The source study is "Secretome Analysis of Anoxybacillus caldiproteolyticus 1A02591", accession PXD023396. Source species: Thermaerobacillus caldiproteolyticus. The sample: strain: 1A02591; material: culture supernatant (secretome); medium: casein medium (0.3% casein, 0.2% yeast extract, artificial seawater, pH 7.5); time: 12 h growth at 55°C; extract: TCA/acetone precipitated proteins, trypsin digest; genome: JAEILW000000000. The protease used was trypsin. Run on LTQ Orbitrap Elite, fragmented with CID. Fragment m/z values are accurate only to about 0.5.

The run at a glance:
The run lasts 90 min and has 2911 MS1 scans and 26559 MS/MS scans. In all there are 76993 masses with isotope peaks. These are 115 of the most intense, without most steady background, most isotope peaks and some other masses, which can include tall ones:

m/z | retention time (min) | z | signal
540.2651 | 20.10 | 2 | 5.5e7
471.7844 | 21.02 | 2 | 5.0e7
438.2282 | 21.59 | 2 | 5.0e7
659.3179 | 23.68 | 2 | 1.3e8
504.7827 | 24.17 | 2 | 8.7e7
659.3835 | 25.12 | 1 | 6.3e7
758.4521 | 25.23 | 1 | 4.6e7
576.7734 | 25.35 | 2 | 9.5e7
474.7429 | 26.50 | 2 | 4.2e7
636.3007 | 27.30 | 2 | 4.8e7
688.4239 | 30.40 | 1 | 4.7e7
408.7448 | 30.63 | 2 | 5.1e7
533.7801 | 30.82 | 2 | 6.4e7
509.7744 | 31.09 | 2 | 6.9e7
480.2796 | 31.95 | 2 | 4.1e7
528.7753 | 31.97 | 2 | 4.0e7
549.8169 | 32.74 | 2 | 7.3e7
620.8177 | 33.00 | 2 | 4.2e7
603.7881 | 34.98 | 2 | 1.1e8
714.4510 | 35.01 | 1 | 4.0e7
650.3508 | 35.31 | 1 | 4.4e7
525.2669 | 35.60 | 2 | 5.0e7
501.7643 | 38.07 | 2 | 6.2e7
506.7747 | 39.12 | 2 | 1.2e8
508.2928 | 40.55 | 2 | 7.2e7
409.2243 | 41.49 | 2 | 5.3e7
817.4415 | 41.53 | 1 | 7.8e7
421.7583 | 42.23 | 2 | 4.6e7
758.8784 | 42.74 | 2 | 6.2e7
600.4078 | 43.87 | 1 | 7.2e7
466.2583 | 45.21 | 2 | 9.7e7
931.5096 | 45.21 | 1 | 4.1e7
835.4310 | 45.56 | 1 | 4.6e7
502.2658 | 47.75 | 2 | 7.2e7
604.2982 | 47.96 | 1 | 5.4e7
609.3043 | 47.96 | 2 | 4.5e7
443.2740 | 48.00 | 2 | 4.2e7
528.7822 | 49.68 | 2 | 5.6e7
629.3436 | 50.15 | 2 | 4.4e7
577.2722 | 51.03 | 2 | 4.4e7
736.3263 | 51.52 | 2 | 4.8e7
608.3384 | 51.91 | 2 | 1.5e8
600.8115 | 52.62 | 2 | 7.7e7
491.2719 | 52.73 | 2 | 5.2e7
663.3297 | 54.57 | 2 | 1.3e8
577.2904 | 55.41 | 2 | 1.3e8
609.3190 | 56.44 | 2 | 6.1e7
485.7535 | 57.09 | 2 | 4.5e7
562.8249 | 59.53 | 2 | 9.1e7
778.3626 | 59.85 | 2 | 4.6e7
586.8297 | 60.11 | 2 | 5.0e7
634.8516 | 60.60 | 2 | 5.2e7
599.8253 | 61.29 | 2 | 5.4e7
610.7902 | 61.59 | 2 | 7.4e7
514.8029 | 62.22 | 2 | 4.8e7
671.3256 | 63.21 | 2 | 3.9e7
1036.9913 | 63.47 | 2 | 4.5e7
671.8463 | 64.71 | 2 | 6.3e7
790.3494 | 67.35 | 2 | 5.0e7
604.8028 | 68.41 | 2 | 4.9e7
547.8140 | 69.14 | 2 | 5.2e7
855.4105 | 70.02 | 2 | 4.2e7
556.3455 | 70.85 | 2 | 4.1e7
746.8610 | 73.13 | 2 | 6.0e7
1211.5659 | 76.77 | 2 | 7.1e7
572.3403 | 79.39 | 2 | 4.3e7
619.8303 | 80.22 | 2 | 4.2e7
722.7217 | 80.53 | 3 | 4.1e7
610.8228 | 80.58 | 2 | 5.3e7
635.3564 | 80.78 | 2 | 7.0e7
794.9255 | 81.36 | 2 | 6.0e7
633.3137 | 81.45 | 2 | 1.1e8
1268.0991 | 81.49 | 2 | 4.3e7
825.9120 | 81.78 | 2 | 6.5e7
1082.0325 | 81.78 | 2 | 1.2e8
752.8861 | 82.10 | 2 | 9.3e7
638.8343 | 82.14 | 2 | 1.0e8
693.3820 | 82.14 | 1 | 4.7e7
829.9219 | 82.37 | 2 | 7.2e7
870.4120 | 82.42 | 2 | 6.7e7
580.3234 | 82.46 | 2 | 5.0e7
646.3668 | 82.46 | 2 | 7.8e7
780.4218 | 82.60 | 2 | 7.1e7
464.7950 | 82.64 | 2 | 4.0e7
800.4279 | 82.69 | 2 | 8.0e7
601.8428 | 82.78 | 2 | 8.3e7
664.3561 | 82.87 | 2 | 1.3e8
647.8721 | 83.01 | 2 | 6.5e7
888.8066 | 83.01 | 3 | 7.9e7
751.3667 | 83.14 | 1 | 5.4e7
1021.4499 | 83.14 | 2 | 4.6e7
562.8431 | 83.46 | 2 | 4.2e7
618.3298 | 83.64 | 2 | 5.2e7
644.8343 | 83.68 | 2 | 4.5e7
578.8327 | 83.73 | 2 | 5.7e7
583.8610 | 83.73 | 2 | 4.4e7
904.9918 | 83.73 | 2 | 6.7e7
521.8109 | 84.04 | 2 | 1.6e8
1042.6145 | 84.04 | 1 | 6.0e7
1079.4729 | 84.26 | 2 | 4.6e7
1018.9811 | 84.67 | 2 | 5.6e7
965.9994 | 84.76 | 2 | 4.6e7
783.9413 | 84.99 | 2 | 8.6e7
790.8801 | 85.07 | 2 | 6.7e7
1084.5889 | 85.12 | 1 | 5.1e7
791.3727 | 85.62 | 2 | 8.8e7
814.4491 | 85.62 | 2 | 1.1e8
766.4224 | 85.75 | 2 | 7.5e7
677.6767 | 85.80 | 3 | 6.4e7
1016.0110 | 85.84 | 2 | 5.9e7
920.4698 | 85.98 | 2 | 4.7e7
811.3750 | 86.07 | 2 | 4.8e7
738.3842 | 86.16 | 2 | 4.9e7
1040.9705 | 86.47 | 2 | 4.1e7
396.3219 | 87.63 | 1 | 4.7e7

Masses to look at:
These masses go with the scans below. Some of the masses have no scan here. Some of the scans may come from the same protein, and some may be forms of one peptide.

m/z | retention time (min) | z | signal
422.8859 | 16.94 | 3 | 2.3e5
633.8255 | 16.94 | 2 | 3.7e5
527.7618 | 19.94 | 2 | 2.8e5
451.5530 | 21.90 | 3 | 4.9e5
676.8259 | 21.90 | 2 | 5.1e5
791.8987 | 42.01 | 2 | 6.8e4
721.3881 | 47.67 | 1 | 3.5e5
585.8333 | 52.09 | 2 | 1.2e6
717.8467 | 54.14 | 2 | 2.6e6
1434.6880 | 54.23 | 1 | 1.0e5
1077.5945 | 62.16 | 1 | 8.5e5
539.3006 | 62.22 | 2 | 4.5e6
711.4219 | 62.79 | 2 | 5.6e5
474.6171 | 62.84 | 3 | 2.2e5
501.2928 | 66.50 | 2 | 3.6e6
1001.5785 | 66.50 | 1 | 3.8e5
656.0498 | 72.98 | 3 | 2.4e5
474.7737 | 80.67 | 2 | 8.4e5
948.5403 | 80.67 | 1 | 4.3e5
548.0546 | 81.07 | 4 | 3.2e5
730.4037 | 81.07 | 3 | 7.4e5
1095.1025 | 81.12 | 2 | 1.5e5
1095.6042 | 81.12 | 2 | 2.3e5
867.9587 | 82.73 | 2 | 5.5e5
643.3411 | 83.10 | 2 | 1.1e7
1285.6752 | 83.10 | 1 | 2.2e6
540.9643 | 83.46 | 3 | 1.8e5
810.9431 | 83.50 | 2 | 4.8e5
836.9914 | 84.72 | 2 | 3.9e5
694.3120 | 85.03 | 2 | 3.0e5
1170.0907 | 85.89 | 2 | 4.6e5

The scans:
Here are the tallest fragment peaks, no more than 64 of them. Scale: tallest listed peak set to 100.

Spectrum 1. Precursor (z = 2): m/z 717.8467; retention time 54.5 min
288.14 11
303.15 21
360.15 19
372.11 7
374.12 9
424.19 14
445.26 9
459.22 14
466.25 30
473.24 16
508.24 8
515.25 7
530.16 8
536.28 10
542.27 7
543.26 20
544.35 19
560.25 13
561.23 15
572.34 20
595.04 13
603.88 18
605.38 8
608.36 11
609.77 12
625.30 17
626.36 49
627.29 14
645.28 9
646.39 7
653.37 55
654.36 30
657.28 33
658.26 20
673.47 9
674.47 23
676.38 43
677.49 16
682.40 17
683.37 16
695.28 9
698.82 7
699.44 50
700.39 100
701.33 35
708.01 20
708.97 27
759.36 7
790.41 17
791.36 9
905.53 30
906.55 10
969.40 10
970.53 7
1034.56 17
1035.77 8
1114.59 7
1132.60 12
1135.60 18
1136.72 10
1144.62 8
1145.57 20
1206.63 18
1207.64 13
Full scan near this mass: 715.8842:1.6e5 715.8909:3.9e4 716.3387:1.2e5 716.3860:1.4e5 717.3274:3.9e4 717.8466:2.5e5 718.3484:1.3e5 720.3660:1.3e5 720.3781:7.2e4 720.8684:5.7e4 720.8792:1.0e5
Top candidate: VEATEDNPLYAGR (0.99)
Protein: Phenylalanine--tRNA ligase beta subunit (pheT, A0A7V9Z493, Thermaerobacillus caldiproteolyticus)
Peak identities:
mz,ion
303.15,y3
466.25,y4
530.16,b5
603.88,y11(2+)
645.28,b6
676.38,y6
677.49,y6+i
708.97,parent-18(2+)
759.36,b7
790.41,y7
791.36,y7+i
905.53,y8
906.55,y8+i
969.40,b9
970.53,b9+i
1034.56,y9
1114.59,b10-18
1132.60,b10
1135.60,y10
1136.72,y10+i
1206.63,y11
1207.64,y11+i

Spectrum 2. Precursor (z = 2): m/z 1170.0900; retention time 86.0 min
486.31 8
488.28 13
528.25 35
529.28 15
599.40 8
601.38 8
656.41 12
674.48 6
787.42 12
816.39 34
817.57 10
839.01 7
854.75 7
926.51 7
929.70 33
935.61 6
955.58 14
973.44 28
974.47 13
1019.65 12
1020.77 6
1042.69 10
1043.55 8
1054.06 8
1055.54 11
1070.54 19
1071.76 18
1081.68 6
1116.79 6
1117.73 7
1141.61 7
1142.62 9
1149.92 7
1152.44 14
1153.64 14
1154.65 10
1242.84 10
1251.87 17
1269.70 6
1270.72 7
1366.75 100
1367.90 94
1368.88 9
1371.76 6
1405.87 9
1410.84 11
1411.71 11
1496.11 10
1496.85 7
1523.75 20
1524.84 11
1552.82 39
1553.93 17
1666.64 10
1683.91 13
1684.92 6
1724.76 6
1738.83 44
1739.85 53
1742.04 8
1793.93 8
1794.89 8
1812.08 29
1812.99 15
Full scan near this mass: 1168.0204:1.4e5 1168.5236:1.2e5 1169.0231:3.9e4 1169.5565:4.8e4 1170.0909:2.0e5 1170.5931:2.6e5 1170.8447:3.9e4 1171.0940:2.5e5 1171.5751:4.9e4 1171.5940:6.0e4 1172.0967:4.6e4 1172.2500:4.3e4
Top candidate: C[+57.0215]LVDIGEGEPVQIIC[+57.0215]GAPNVAK (0.99)
Protein: Phenylalanine--tRNA ligase beta subunit (pheT, A0A7V9Z493, Thermaerobacillus caldiproteolyticus)
Peak identities:
mz,ion
488.28,b4
528.25,y5
529.28,y5+i
599.40,y6
601.38,b5
656.41,y7
787.42,b7
816.39,y8
817.57,y8+i
926.51,y18(2+)
929.70,y9
955.58,b9-18
973.44,b9
974.47,b9+i
1042.69,y10
1043.55,y10+i
1070.54,b10
1141.61,a11
1153.64,y11-17
1154.65,y11-17+i
1366.75,y13
1367.90,y13+i
1410.84,b13
1411.71,b13+i
1523.75,b14
1524.84,b14+i
1552.82,y15
1553.93,y15+i
1683.91,b15
1684.92,b15+i
1738.83,y17
1739.85,y17+i
1793.93,b17-18
1812.08,b17
1812.99,b17+i

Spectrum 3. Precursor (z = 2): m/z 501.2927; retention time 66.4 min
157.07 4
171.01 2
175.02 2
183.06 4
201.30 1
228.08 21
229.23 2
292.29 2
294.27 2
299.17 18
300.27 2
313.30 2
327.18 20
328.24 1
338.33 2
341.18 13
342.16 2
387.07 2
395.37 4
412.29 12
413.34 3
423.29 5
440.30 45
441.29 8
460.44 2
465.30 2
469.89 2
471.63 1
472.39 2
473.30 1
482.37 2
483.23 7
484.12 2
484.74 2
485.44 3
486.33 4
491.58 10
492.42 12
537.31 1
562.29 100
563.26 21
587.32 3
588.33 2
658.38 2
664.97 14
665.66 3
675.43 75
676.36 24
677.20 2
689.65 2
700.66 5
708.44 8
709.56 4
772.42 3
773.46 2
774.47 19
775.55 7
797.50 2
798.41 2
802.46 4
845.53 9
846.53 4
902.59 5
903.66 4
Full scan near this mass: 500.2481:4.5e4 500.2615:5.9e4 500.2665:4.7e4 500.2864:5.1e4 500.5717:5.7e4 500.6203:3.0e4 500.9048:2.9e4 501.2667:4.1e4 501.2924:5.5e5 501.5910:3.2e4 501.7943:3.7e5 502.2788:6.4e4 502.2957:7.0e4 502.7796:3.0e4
Top candidate: VGAVLPGNFK (0.99)
Protein: Phenylalanine--tRNA ligase beta subunit (pheT, A0A7V9Z493, Thermaerobacillus caldiproteolyticus)
Peak identities:
mz,ion
157.07,b2
228.08,b3
294.27,y2
299.17,a4
327.18,b4
412.29,a5
440.30,b5
441.29,b5+i
465.30,y4
492.42,parent-18(2+)
537.31,b6
562.29,y5
563.26,y5+i
658.38,y6-17
675.43,y6
676.36,y6+i
708.44,b8
709.56,b8+i
774.47,y7
775.55,y7+i
845.53,y8
846.53,y8+i
902.59,y9

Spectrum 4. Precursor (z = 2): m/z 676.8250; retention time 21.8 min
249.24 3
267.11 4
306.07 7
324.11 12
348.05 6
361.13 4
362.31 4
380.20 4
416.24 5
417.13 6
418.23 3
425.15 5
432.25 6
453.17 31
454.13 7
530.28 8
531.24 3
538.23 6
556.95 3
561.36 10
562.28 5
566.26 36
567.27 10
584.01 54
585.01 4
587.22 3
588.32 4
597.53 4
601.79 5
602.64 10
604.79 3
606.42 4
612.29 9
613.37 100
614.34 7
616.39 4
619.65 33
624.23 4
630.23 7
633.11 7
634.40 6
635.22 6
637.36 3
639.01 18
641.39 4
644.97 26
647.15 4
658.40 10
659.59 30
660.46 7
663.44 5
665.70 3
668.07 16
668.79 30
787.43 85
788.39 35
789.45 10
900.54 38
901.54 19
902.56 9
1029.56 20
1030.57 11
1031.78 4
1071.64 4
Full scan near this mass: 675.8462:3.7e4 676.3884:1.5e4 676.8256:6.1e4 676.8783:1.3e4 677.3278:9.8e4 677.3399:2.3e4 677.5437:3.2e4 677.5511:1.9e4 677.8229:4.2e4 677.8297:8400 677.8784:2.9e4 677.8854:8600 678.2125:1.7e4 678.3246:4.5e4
Top candidate: DAHELPEEKER (0.99)
Protein: Phenylalanine--tRNA ligase beta subunit (pheT, A0A7V9Z493, Thermaerobacillus caldiproteolyticus)
Peak identities:
mz,ion
306.07,b3-18
324.11,b3
425.15,a4
432.25,y3
453.17,b4
454.13,b4+i
561.36,y4
566.26,b5
567.27,b5+i
584.01,y9(2+)
619.65,y10(2+)
663.44,b6
668.07,parent-18(2+)
787.43,y6
788.39,y6+i
900.54,y7
901.54,y7+i
1029.56,y8
1030.57,y8+i

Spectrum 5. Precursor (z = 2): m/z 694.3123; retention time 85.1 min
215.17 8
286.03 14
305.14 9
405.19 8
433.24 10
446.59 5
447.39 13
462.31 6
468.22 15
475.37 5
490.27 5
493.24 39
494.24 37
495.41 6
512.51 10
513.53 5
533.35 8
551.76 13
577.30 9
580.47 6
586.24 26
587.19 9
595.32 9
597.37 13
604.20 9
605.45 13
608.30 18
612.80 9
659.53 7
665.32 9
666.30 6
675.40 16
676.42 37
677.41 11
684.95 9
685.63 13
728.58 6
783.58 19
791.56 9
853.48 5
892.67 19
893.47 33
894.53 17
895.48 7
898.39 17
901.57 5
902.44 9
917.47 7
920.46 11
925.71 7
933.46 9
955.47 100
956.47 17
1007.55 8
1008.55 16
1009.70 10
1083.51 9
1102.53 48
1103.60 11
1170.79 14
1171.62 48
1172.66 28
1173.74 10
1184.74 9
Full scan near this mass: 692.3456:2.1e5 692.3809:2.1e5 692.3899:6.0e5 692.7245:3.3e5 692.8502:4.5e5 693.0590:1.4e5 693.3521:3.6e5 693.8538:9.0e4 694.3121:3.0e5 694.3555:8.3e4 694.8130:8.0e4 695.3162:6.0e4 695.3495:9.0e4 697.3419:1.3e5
Top candidate: GDIFGDWEYTGK (0.99)
Protein: 2-keto-4-pentenoate hydratase/2-oxohepta-3-ene-1,7-dioic acid hydratase in catechol pathway (HNR31_002660, A0A7V9Z8D7, Thermaerobacillus caldiproteolyticus)
Peak identities:
mz,ion
286.03,b3
305.14,y3
405.19,a4
433.24,b4
462.31,a5
468.22,y4
490.27,b5
551.76,y9(2+)
580.47,y5-17
597.37,y5
605.45,b6
608.30,y10(2+)
685.63,parent-18(2+)
783.58,y6
791.56,b7
898.39,y7
902.44,b8-18
920.46,b8
955.47,y8
956.47,y8+i
1083.51,b9
1102.53,y9
1103.60,y9+i

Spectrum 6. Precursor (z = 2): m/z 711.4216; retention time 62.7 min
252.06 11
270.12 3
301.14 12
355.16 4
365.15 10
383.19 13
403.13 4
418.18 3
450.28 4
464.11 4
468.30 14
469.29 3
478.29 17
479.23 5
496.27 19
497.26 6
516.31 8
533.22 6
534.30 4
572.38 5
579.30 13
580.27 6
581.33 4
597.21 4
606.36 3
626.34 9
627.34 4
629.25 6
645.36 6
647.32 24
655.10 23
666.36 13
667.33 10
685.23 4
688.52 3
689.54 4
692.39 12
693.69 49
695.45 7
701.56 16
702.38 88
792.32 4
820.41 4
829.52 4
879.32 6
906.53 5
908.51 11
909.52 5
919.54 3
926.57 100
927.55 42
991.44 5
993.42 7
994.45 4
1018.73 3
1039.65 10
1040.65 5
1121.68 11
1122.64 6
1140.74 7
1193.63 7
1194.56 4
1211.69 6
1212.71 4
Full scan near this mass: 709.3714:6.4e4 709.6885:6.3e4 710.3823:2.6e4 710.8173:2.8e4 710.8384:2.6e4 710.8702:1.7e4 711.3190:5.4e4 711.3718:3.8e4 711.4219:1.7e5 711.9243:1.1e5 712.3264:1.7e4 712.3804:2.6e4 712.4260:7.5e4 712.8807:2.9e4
Top candidate: LPATLPIAESKPGK (0.99)
Protein: Phenylalanine--tRNA ligase beta subunit (pheT, A0A7V9Z493, Thermaerobacillus caldiproteolyticus)
Peak identities:
mz,ion
301.14,y3
355.16,a4
365.15,b4-18
383.19,b4
468.30,a5
478.29,b5-18
479.23,b5-18+i
496.27,b5
497.26,b5+i
516.31,y5
606.36,y12(2+)
645.36,y6
655.10,y13(2+)
688.52,b7-18
702.38,parent-18(2+)
829.52,y8
906.53,b9
908.51,y9-18
926.57,y9
927.55,y9+i
1039.65,y10
1040.65,y10+i
1121.68,b11
1140.74,y11
1193.63,y12-18
1194.56,y12-18+i
1211.69,y12
1212.71,y12+i

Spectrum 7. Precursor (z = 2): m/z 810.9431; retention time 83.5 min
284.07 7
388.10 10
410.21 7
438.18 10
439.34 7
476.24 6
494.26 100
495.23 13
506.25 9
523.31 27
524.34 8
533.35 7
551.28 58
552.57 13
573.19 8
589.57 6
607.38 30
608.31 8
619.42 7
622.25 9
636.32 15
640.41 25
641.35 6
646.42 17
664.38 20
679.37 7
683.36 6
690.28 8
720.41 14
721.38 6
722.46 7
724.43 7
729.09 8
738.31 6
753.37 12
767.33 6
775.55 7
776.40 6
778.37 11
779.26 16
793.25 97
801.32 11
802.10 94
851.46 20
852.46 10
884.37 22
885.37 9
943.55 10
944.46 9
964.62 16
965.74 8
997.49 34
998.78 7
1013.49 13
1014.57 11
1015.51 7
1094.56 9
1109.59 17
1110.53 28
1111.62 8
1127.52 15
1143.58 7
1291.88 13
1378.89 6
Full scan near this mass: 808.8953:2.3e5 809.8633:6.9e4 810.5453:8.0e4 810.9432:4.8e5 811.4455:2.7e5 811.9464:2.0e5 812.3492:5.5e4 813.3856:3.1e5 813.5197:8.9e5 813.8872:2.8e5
Top candidate: QNSPTELMIIPIHK (0.99)
Protein: 2-keto-4-pentenoate hydratase/2-oxohepta-3-ene-1,7-dioic acid hydratase in catechol pathway (HNR31_002660, A0A7V9Z8D7, Thermaerobacillus caldiproteolyticus)
Peak identities:
mz,ion
284.07,y2
410.21,b4-17
476.24,y4-18
494.26,y4
495.23,y4+i
607.38,y5
608.31,y5+i
646.42,y11(2+)
720.41,y6
721.38,y6+i
753.37,b7-17
802.10,parent-18(2+)
851.46,y7
852.46,y7+i
884.37,b8-17
885.37,b8-17+i
964.62,y8
965.74,y8+i
997.49,b9-17
1109.59,b10-18
1110.53,b10-17
1111.62,b10-17+i
1127.52,b10

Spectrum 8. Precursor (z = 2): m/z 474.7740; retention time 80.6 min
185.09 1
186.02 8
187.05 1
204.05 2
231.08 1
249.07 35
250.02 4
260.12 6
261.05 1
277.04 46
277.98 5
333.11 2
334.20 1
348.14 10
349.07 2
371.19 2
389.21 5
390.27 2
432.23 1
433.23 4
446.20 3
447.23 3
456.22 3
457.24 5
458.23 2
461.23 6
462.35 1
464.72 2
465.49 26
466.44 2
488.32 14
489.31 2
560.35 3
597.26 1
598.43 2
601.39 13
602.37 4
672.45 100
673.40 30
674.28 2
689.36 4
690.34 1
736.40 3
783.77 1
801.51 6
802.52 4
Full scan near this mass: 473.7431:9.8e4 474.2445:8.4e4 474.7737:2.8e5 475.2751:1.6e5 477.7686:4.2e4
Top candidate: FEALVELK (0.99)
Protein: Small ribosomal subunit protein bS20 (rpsT, A0A7V9Z3Y3, Thermaerobacillus caldiproteolyticus)
Peak identities:
mz,ion
249.07,a2
277.04,b2
348.14,b3
389.21,y3
433.23,a4
461.23,b4
462.35,b4+i
465.49,parent-18(2+)
488.32,y4
489.31,y4+i
560.35,b5
601.39,y5
602.37,y5+i
672.45,y6
673.40,y6+i
689.36,b6
690.34,b6+i
801.51,y7

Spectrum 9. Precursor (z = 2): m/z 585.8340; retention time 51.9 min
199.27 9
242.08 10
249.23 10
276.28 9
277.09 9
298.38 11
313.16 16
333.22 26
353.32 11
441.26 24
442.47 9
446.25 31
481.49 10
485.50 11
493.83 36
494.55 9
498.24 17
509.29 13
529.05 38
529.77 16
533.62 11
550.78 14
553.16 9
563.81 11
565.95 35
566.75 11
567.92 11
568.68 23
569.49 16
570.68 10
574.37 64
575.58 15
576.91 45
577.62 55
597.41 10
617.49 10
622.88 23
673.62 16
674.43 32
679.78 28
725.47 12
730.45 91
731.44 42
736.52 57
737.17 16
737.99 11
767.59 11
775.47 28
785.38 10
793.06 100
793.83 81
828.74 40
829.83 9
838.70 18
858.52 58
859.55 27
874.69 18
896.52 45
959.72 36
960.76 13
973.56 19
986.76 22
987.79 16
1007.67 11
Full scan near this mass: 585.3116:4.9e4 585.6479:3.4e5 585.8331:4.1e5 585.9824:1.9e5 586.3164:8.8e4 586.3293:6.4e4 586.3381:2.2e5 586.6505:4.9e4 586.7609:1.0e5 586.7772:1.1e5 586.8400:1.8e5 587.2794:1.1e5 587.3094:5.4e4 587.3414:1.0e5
Top candidate: ALGAQGVQLGTR (0.99)
Protein: Probable nitronate monooxygenase (HNR31_001953, A0A7V9Z6W6, Thermaerobacillus caldiproteolyticus)
Peak identities:
mz,ion
242.08,b3
276.28,y2
313.16,b4
333.22,y3
441.26,b5
446.25,y4
493.83,y10(2+)
498.24,b6
574.37,y5
576.91,parent-18(2+)
597.41,b7
725.47,b8
730.45,y7
731.44,y7+i
858.52,y8
859.55,y8+i

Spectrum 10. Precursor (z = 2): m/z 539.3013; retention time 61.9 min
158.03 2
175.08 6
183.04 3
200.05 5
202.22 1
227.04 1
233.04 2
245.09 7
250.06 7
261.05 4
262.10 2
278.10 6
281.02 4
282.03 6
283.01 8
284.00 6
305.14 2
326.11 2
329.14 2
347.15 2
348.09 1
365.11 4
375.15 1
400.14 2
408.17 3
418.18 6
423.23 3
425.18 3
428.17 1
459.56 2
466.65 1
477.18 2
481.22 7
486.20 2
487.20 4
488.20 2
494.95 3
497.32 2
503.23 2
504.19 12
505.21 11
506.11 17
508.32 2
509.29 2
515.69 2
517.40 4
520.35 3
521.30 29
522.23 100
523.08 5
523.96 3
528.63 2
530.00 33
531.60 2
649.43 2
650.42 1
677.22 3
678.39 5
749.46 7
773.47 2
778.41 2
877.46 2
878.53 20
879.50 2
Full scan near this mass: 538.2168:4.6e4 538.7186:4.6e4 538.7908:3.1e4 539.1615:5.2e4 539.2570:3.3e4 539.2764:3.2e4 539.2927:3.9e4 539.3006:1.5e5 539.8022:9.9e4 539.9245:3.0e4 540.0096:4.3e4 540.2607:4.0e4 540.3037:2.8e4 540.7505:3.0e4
Top candidate: AQEAFIIASK (0.99)
Protein: Small ribosomal subunit protein bS20 (rpsT, A0A7V9Z3Y3, Thermaerobacillus caldiproteolyticus)
Peak identities:
mz,ion
183.04,b2-17
200.05,b2
305.14,y3
329.14,b3
418.18,y4
504.19,y9(2+)
530.00,parent-18(2+)
678.39,y6
749.46,y7
878.53,y8
879.50,y8+i

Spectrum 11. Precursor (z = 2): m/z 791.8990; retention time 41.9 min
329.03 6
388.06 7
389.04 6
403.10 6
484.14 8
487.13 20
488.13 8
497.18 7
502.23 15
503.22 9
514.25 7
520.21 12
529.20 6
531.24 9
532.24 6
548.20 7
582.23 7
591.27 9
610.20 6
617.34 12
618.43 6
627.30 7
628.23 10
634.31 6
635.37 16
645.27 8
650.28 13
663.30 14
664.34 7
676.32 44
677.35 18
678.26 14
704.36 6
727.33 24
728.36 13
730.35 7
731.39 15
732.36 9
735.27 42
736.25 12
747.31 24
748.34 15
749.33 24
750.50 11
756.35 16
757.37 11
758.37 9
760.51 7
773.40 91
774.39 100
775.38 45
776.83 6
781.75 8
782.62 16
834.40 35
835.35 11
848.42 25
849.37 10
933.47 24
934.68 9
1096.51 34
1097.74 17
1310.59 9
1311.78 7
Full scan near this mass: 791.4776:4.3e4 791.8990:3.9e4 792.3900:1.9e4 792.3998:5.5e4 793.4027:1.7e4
Top candidate: SGKDVYVVGC[+57.0215]TNVGK (0.99)
Protein: CP-type G domain-containing protein (HNR31_000310, A0A7V9Z3T9, Thermaerobacillus caldiproteolyticus)
Peak identities:
mz,ion
388.06,b4
487.13,b5
488.13,b5+i
650.28,b6
678.26,y6
731.39,b7-18
735.27,y7
736.25,y7+i
749.33,b7
750.50,b7+i
834.40,y8
835.35,y8+i
848.42,b8
849.37,b8+i
933.47,y9
1096.51,y10
1310.59,y12
1311.78,y12+i

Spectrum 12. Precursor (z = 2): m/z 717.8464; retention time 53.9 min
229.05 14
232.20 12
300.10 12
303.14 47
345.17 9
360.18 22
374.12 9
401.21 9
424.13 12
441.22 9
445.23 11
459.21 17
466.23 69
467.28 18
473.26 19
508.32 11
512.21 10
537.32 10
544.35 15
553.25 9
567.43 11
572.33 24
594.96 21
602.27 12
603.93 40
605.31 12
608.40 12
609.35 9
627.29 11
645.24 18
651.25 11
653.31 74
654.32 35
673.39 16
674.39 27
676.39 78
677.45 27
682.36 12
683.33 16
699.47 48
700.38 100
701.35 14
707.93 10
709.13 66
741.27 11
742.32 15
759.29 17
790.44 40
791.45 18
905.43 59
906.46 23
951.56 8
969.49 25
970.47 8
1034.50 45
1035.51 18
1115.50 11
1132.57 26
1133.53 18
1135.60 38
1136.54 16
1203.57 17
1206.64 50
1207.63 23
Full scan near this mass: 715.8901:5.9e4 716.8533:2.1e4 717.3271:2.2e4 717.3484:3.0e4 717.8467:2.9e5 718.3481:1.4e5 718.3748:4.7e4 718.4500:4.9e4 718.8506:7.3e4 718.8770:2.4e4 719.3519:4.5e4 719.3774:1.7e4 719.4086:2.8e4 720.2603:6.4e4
Same precursor as scan 1. Recurring here: scan 1's y4, y6, y7, y8, y9, y10, y11 and y11(2+).
Top candidate: VEATEDNPLYAGR (0.99)
Protein: Phenylalanine--tRNA ligase beta subunit (pheT, A0A7V9Z493, Thermaerobacillus caldiproteolyticus)
Peak identities:
mz,ion
229.05,b2
232.20,y2
300.10,b3
303.14,y3
401.21,b4
466.23,y4
467.28,y4+i
512.21,b5-18
603.93,y11(2+)
627.29,b6-18
645.24,b6
676.39,y6
677.45,y6+i
709.13,parent-18(2+)
741.27,b7-18
742.32,b7-17
759.29,b7
790.44,y7
791.45,y7+i
905.43,y8
906.46,y8+i
951.56,b9-18
969.49,b9
970.47,b9+i
1034.50,y9
1035.51,y9+i
1115.50,b10-17
1132.57,b10
1133.53,b10+i
1135.60,y10
1136.54,y10+i
1203.57,b11
1206.64,y11
1207.63,y11+i

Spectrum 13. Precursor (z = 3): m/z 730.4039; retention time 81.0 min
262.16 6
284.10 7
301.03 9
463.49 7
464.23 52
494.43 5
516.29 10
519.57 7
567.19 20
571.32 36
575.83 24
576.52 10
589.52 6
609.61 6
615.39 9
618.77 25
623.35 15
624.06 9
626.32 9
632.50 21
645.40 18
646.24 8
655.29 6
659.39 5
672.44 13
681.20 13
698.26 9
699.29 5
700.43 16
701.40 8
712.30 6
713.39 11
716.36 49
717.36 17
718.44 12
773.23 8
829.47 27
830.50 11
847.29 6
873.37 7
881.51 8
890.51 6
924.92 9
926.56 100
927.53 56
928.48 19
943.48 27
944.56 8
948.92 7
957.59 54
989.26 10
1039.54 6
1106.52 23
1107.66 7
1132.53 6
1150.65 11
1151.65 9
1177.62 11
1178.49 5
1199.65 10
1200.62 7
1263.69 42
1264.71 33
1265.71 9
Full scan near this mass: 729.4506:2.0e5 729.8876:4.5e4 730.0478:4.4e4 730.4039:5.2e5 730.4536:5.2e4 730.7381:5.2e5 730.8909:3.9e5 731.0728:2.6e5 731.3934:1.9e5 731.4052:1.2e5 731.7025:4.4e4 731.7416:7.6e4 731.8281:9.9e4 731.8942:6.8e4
Against scan 6, this peptide measures about 767.36 Da heavier. Recurring here: that scan's y5, y6, y8, y9 and y10. Shifted by that mass: scan 6's b4 to 1150.65 (b10 here), b5 to 1263.69 (b11 here).
Top candidate: LYGYDRLPATLPIAESKPGK (0.99)
Protein: Phenylalanine--tRNA ligase beta subunit (pheT, A0A7V9Z493, Thermaerobacillus caldiproteolyticus)
Peak identities:
mz,ion
284.10,y3-17
464.23,y9(2+)
516.29,y5
571.32,y11(2+)
575.83,b10(2+)
623.35,b11-18(2+)
632.50,b11(2+)
645.40,y6
646.24,y6+i
681.20,b12(2+)
716.36,y7
717.36,y7+i
773.23,b14(2+)
829.47,y8
830.50,y8+i
847.29,y16(2+)
881.51,b7
926.56,y9
927.53,y9+i
1039.54,y10
1132.53,b10-18
1150.65,b10
1151.65,b10+i
1263.69,b11
1264.71,b11+i

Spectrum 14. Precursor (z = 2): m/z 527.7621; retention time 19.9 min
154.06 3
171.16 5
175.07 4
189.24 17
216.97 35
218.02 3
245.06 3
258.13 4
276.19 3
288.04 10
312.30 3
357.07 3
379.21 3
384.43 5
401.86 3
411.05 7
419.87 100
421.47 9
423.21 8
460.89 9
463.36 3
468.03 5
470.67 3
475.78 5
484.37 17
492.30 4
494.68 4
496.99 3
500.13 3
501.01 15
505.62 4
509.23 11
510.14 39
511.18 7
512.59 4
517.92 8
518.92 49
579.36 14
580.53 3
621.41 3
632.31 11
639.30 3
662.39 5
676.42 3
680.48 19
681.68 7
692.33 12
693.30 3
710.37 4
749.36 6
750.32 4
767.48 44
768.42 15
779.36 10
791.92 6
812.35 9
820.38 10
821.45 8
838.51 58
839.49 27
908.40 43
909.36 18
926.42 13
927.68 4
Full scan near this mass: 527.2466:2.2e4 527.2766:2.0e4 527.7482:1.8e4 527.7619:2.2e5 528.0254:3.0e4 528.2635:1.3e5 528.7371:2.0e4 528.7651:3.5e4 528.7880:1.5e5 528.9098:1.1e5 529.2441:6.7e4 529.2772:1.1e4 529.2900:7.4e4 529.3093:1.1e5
Top candidate: SEASTRFEK (0.99)
Protein: Phenylalanine--tRNA ligase beta subunit (pheT, A0A7V9Z493, Thermaerobacillus caldiproteolyticus)
Peak identities:
mz,ion
189.24,a2
216.97,b2
258.13,y2-18
276.19,y2
288.04,b3
357.07,b4-18
419.87,y7(2+)
423.21,y3
484.37,y8(2+)
518.92,parent-18(2+)
579.36,y4
580.53,y4+i
632.31,b6
662.39,y5-18
680.48,y5
749.36,y6-18
767.48,y6
768.42,y6+i
779.36,b7
820.38,y7-18
838.51,y7
839.49,y7+i
908.40,b8
909.36,b8+i

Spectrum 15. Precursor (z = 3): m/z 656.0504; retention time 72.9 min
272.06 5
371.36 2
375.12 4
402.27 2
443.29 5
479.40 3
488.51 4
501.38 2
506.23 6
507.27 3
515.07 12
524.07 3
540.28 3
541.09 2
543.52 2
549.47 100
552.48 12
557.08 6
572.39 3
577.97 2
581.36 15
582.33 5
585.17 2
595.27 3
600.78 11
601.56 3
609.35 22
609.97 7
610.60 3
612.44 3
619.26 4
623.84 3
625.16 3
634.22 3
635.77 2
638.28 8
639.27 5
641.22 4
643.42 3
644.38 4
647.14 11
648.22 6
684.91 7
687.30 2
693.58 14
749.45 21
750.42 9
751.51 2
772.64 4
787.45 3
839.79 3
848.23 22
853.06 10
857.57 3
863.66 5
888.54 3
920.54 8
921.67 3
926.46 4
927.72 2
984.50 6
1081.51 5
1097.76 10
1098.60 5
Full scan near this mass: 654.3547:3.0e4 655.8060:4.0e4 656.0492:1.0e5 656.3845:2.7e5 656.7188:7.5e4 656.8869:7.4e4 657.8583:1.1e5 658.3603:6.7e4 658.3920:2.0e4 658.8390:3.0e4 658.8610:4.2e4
Top candidate: HRVPVVSLSAGNPAPIVPR (0.99)
Protein: Probable nitronate monooxygenase (HNR31_001953, A0A7V9Z6W6, Thermaerobacillus caldiproteolyticus)
Peak identities:
mz,ion
272.06,y2
371.36,y3
515.07,b10-18(2+)
552.48,b11(2+)
581.36,y5
582.33,y5+i
600.78,b12-17(2+) or b12-18(2+)
609.35,b12(2+)
693.58,b14(2+)
749.45,y7
750.42,y7+i
787.45,y16(2+)
848.23,b17(2+)
888.54,b8
920.54,y9
921.67,y9+i

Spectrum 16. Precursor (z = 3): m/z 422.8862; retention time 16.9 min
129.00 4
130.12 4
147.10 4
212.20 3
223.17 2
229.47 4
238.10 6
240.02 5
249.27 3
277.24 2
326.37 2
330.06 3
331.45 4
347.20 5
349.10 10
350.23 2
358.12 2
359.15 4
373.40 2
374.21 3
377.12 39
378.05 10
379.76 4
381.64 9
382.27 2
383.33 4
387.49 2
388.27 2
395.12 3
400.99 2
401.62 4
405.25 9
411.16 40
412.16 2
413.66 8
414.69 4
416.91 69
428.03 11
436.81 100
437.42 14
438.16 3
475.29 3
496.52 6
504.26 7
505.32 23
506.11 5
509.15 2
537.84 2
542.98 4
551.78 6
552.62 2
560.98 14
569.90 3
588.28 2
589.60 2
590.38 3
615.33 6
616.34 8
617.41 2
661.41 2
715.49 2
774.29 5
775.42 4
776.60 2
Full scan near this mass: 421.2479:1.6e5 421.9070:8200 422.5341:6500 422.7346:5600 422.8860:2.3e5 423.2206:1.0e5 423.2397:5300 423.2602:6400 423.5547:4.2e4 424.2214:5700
Top candidate: EQHPNADKLSK (0.99)
Protein: Phenylalanine--tRNA ligase beta subunit (pheT, A0A7V9Z493, Thermaerobacillus caldiproteolyticus)
Peak identities:
mz,ion
147.10,y1
347.20,y3
377.12,b3-18
378.05,b3-18+i
395.12,b3
416.91,parent-18(3+)
428.03,y8-18(2+)
436.81,y8(2+)
505.32,y9(2+)
560.98,b10(2+)
590.38,y5
661.41,y6

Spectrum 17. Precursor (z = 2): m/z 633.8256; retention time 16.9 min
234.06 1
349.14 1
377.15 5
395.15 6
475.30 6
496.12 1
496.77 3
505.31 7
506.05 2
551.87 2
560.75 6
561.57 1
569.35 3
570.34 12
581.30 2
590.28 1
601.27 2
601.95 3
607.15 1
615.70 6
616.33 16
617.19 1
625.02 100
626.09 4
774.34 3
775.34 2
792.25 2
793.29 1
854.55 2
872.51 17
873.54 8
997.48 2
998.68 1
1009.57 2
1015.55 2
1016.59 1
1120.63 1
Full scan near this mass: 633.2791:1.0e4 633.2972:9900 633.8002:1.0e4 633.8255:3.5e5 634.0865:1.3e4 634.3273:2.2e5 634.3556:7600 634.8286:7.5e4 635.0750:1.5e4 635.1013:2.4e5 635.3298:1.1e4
Top candidate: EQHPNADKLSK (0.99)
Protein: Phenylalanine--tRNA ligase beta subunit (pheT, A0A7V9Z493, Thermaerobacillus caldiproteolyticus)
Peak identities:
mz,ion
377.15,b3-18
395.15,b3
475.30,y4
505.31,y9(2+)
569.35,y10(2+)
625.02,parent-18(2+)
774.34,b7-18
792.25,b7
793.29,b7+i
872.51,y8
873.54,y8+i
1009.57,y9

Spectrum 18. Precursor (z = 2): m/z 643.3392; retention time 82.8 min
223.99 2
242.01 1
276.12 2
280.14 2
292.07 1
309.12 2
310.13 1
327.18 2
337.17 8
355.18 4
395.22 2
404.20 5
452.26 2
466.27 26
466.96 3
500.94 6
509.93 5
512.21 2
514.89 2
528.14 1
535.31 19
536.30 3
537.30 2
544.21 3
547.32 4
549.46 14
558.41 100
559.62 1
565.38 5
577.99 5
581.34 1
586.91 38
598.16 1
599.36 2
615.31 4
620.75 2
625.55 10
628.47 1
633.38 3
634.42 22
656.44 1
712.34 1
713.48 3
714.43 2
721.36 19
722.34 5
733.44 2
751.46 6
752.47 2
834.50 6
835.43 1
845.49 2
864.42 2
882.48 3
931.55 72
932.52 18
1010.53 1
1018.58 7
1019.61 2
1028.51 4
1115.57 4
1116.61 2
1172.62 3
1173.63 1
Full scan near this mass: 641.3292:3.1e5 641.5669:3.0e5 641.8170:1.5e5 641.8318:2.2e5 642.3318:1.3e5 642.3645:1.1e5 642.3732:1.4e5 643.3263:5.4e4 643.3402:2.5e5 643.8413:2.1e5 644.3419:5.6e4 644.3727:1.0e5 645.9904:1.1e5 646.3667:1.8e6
Top candidate: IGPSPLWMQTR (0.99)
Protein: Phenylalanine--tRNA ligase beta subunit (pheT, A0A7V9Z493, Thermaerobacillus caldiproteolyticus)
Peak identities:
mz,ion
276.12,y2
337.17,b4-18
355.18,b4
404.20,y3
452.26,b5
466.27,y7(2+)
509.93,y8(2+)
535.31,y4
536.30,y4+i
547.32,b6-18
549.46,y9-18(2+)
558.41,y9(2+)
565.38,b6
586.91,y10(2+)
634.42,parent-18(2+)
721.36,y5
722.34,y5+i
751.46,b7
752.47,b7+i
834.50,y6
835.43,y6+i
882.48,b8
931.55,y7
932.52,y7+i
1010.53,b9
1018.58,y8
1019.61,y8+i
1115.57,y9
1116.61,y9+i
1172.62,y10
1173.63,y10+i

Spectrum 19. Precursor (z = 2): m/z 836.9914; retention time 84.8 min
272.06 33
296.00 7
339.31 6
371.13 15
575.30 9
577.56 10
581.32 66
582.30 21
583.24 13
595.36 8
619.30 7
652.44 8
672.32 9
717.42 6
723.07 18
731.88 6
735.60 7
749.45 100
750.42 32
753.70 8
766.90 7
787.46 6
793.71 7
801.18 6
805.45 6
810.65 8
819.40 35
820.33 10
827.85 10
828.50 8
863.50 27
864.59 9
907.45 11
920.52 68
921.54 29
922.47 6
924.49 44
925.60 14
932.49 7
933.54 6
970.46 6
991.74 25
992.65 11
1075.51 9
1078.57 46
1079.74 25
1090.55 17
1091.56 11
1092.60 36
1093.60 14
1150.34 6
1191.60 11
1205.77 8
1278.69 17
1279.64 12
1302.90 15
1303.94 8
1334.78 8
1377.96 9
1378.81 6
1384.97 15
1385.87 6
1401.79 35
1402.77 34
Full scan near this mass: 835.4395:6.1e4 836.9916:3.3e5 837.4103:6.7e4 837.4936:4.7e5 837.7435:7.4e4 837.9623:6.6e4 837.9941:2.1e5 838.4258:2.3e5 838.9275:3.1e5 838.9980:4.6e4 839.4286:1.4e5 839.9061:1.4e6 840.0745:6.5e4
Against scan 15, this peptide measures about 293.16 Da lighter. The peaks in common include that scan's y2, y3, y5, y7, y9 and y16(2+). Shifted by that mass: that scan's b8 to 595.36 (b6 here).
Top candidate: VPVVSLSAGNPAPIVPR (0.99)
Protein: Probable nitronate monooxygenase (HNR31_001953, A0A7V9Z6W6, Thermaerobacillus caldiproteolyticus)
Peak identities:
mz,ion
272.06,y2
371.13,y3
581.32,y5
582.30,y5+i
595.36,b6
652.44,y6
749.45,y7
750.42,y7+i
787.46,y16(2+)
810.65,b9
827.85,parent-18(2+)
863.50,y8
864.59,y8+i
907.45,b10-17
920.52,y9
921.54,y9+i
924.49,b10
925.60,b10+i
991.74,y10
992.65,y10+i
1075.51,b12-17
1078.57,y11
1079.74,y11+i
1092.60,b12
1093.60,b12+i
1191.60,y12
1278.69,y13
1279.64,y13+i
1377.96,y14
1378.81,y14+i
1401.79,b15
1402.77,b15+i

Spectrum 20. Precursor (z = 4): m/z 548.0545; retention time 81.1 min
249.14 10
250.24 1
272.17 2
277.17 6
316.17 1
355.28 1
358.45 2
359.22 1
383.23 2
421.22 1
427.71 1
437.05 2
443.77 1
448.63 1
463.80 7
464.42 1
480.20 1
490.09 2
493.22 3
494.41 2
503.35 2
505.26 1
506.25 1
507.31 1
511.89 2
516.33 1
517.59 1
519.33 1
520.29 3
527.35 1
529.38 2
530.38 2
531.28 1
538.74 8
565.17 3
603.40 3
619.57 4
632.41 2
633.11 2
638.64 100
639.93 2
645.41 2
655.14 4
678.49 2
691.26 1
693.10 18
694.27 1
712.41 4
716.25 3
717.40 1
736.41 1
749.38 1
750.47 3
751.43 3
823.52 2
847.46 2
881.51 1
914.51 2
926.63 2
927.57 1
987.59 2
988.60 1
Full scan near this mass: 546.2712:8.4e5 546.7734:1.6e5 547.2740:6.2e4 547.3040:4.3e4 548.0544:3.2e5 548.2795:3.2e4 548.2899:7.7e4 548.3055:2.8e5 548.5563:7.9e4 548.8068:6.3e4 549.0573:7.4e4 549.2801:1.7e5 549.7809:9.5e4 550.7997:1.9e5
The same neutral mass as scan 13, in a different charge state and at about the same time. Recurring here: that scan's y7, y9 and y9(2+).
Top candidate: LYGYDRLPATLPIAESKPGK (0.99)
Protein: Phenylalanine--tRNA ligase beta subunit (pheT, A0A7V9Z493, Thermaerobacillus caldiproteolyticus)
Peak identities:
mz,ion
249.14,a2
277.17,b2
463.80,y9(2+)
520.29,y10(2+)
565.17,y16(3+)
619.57,y17(3+)
638.64,y18(3+)
655.14,y13(2+)
693.10,y19(3+)
716.25,y7
717.40,y7+i
750.47,b6-18
751.43,b6-17
926.63,y9
927.57,y9+i

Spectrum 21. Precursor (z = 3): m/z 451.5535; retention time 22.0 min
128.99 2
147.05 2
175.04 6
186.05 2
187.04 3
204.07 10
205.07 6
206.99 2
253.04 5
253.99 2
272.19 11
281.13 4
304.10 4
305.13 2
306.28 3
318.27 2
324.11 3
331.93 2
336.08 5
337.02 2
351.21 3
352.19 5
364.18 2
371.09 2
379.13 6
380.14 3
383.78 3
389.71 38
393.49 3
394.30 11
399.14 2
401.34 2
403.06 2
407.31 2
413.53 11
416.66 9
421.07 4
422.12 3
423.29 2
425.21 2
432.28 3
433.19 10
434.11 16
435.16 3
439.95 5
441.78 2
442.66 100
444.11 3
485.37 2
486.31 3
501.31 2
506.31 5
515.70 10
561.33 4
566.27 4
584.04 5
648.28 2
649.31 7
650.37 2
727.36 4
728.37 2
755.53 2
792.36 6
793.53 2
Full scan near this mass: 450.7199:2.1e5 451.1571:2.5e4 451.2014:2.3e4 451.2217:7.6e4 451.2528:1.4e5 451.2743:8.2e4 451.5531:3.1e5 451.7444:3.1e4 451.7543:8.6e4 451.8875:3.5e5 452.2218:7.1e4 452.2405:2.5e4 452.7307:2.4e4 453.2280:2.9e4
The same neutral mass as scan 4, in a different charge state and at about the same time. Recurring here: that scan's b3, b5, y3 and y4.
Top candidate: DAHELPEEKER (0.99)
Protein: Phenylalanine--tRNA ligase beta subunit (pheT, A0A7V9Z493, Thermaerobacillus caldiproteolyticus)
Peak identities:
mz,ion
175.04,y1
187.04,b2
304.10,y2
324.11,b3
389.71,y9(3+)
394.30,y6(2+)
413.53,y10(3+)
432.28,y3
515.70,y8(2+)
561.33,y4
566.27,b5
792.36,b7
793.53,b7+i

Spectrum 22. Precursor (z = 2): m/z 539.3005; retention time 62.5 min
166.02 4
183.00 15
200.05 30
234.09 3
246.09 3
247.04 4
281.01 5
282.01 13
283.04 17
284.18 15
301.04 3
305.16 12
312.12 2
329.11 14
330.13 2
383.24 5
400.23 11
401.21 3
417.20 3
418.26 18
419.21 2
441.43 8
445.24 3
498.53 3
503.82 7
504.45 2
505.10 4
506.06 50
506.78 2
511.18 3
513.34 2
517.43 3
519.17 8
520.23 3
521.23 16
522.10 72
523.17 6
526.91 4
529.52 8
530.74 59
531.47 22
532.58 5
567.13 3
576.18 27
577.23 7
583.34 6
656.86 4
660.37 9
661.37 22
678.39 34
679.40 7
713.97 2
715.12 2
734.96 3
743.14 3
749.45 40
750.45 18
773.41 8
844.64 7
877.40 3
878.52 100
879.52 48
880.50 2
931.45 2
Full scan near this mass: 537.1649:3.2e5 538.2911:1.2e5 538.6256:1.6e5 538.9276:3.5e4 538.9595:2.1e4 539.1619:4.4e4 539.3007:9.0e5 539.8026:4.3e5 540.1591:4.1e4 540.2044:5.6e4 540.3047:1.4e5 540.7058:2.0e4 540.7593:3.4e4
The same precursor as scan 10. The peaks in common include scan 10's b2, b3, y3, y4, y6, y7, y8 and y9(2+).
Top candidate: AQEAFIIASK (0.99)
Protein: Small ribosomal subunit protein bS20 (rpsT, A0A7V9Z3Y3, Thermaerobacillus caldiproteolyticus)
Peak identities:
mz,ion
183.00,b2-17
200.05,b2
234.09,y2
305.16,y3
312.12,b3-17
329.11,b3
383.24,b4-17
400.23,b4 or y4-18
418.26,y4
419.21,y4+i
503.82,y9(2+)
513.34,y5-18
531.47,y5
532.58,y5+i
660.37,b6
661.37,y6-17
678.39,y6
679.40,y6+i
749.45,y7
750.45,y7+i
773.41,b7
878.52,y8
879.52,y8+i
931.45,b9

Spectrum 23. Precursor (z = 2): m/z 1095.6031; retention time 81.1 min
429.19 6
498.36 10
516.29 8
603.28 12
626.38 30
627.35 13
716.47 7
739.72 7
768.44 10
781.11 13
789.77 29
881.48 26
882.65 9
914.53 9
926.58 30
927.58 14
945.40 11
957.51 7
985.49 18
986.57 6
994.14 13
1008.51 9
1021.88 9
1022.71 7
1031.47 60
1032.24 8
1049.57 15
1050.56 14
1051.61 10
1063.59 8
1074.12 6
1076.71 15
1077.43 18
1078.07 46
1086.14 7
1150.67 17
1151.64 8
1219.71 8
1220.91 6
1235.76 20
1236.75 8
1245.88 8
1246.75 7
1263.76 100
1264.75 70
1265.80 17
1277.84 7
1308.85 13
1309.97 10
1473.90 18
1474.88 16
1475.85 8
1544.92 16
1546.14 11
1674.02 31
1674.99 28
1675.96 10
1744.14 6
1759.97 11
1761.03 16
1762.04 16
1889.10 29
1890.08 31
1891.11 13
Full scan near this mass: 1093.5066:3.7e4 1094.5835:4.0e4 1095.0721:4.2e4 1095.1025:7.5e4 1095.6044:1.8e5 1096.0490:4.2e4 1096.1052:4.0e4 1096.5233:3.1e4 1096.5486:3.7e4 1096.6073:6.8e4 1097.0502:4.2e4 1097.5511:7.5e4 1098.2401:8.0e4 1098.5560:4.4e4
Top candidate: LYGYDRLPATLPIAESKPGK isolated at M+1 (0.99)
Protein: Phenylalanine--tRNA ligase beta subunit (pheT, A0A7V9Z493, Thermaerobacillus caldiproteolyticus)
Peak identities:
mz,ion
429.19,y4
498.36,y5-18
516.29,y5
716.47,y7
768.44,b6
789.77,y15(2+)
881.48,b7
882.65,b7+i
926.58,y9
927.58,y9+i
1031.47,b9-18
1049.57,b9
1086.14,parent-18(2+)
1150.67,b10
1151.64,b10+i
1235.76,a11
1245.88,b11-18
1263.76,b11
1264.75,b11+i
1308.85,y13
1309.97,y13+i
1473.90,b13
1474.88,b13+i
1544.92,b14
1674.02,b15
1744.14,b16-17
1761.03,b16
1762.04,b16+i
1889.10,b17
1890.08,b17+i

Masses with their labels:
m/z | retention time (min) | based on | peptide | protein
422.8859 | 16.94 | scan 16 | EQHPNADKLSK | pheT
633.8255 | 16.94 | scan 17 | EQHPNADKLSK | pheT
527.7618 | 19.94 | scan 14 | SEASTRFEK | pheT
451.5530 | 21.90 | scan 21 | DAHELPEEKER | pheT
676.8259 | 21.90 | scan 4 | DAHELPEEKER | pheT
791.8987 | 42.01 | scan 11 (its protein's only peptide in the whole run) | SGKDVYVVGC[+57.0215]TNVGK | CP-type G domain-containing protein (A0A7V9Z3T9) (rests on one peptide)
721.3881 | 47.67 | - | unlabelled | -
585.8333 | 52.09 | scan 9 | ALGAQGVQLGTR | Probable nitronate monooxygenase (A0A7V9Z6W6)
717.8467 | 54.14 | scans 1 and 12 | VEATEDNPLYAGR | pheT
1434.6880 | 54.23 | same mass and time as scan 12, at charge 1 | VEATEDNPLYAGR | pheT
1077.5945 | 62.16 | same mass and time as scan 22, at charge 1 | AQEAFIIASK | rpsT
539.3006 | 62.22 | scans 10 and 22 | AQEAFIIASK | rpsT
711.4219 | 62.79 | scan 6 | LPATLPIAESKPGK | pheT
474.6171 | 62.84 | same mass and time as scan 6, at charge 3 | LPATLPIAESKPGK | pheT
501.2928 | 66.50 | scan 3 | VGAVLPGNFK | pheT
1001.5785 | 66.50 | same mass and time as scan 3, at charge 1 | VGAVLPGNFK | pheT
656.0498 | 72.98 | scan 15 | HRVPVVSLSAGNPAPIVPR | Probable nitronate monooxygenase (A0A7V9Z6W6)
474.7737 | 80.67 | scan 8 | FEALVELK | rpsT
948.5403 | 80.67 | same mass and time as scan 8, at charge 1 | FEALVELK | rpsT
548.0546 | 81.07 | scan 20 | LYGYDRLPATLPIAESKPGK | pheT
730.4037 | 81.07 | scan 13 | LYGYDRLPATLPIAESKPGK | pheT
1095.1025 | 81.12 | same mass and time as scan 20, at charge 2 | LYGYDRLPATLPIAESKPGK | pheT
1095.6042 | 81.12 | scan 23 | LYGYDRLPATLPIAESKPGK isolated at M+1 | pheT
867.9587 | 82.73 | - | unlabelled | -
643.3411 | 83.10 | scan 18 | IGPSPLWMQTR | pheT
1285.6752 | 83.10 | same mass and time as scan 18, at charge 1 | IGPSPLWMQTR | pheT
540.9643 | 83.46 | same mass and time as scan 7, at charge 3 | QNSPTELMIIPIHK | 2-keto-4-pentenoate hydratase/2-oxohepta-3-ene-1,7-dioic acid hydratase in catechol pathway (A0A7V9Z8D7)
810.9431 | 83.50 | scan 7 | QNSPTELMIIPIHK | 2-keto-4-pentenoate hydratase/2-oxohepta-3-ene-1,7-dioic acid hydratase in catechol pathway (A0A7V9Z8D7)
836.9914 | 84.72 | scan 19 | VPVVSLSAGNPAPIVPR | Probable nitronate monooxygenase (A0A7V9Z6W6)
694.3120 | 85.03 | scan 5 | GDIFGDWEYTGK | 2-keto-4-pentenoate hydratase/2-oxohepta-3-ene-1,7-dioic acid hydratase in catechol pathway (A0A7V9Z8D7)
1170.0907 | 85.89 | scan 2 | C[+57.0215]LVDIGEGEPVQIIC[+57.0215]GAPNVAK | pheT

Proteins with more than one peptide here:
- Scans 1, 2, 3, 4, 6, 12, 13, 14, 16, 17, 18, 20, 21 and 23: 9 peptides of Phenylalanine--tRNA ligase beta subunit (pheT, A0A7V9Z493, Thermaerobacillus caldiproteolyticus). These scans cover residues 55-87, 96-105, 216-228, 235-245, 363-371, 476-495 and 589-599 of its 804 residues.
- Scans 5 and 7: 2 peptides of 2-keto-4-pentenoate hydratase/2-oxohepta-3-ene-1,7-dioic acid hydratase in catechol pathway (HNR31_002660, A0A7V9Z8D7, Thermaerobacillus caldiproteolyticus). These scans cover residues 27-38 and 188-201 of its 259 residues.
- Scans 8, 10 and 22: 2 peptides of Small ribosomal subunit protein bS20 (rpsT, A0A7V9Z3Y3, Thermaerobacillus caldiproteolyticus). These scans cover residues 35-42 and 47-56 of its 88 residues.
- Scans 9, 15 and 19: 3 peptides of Probable nitronate monooxygenase (HNR31_001953, A0A7V9Z6W6, Thermaerobacillus caldiproteolyticus). These scans cover residues 87-105 and 184-195 of its 318 residues.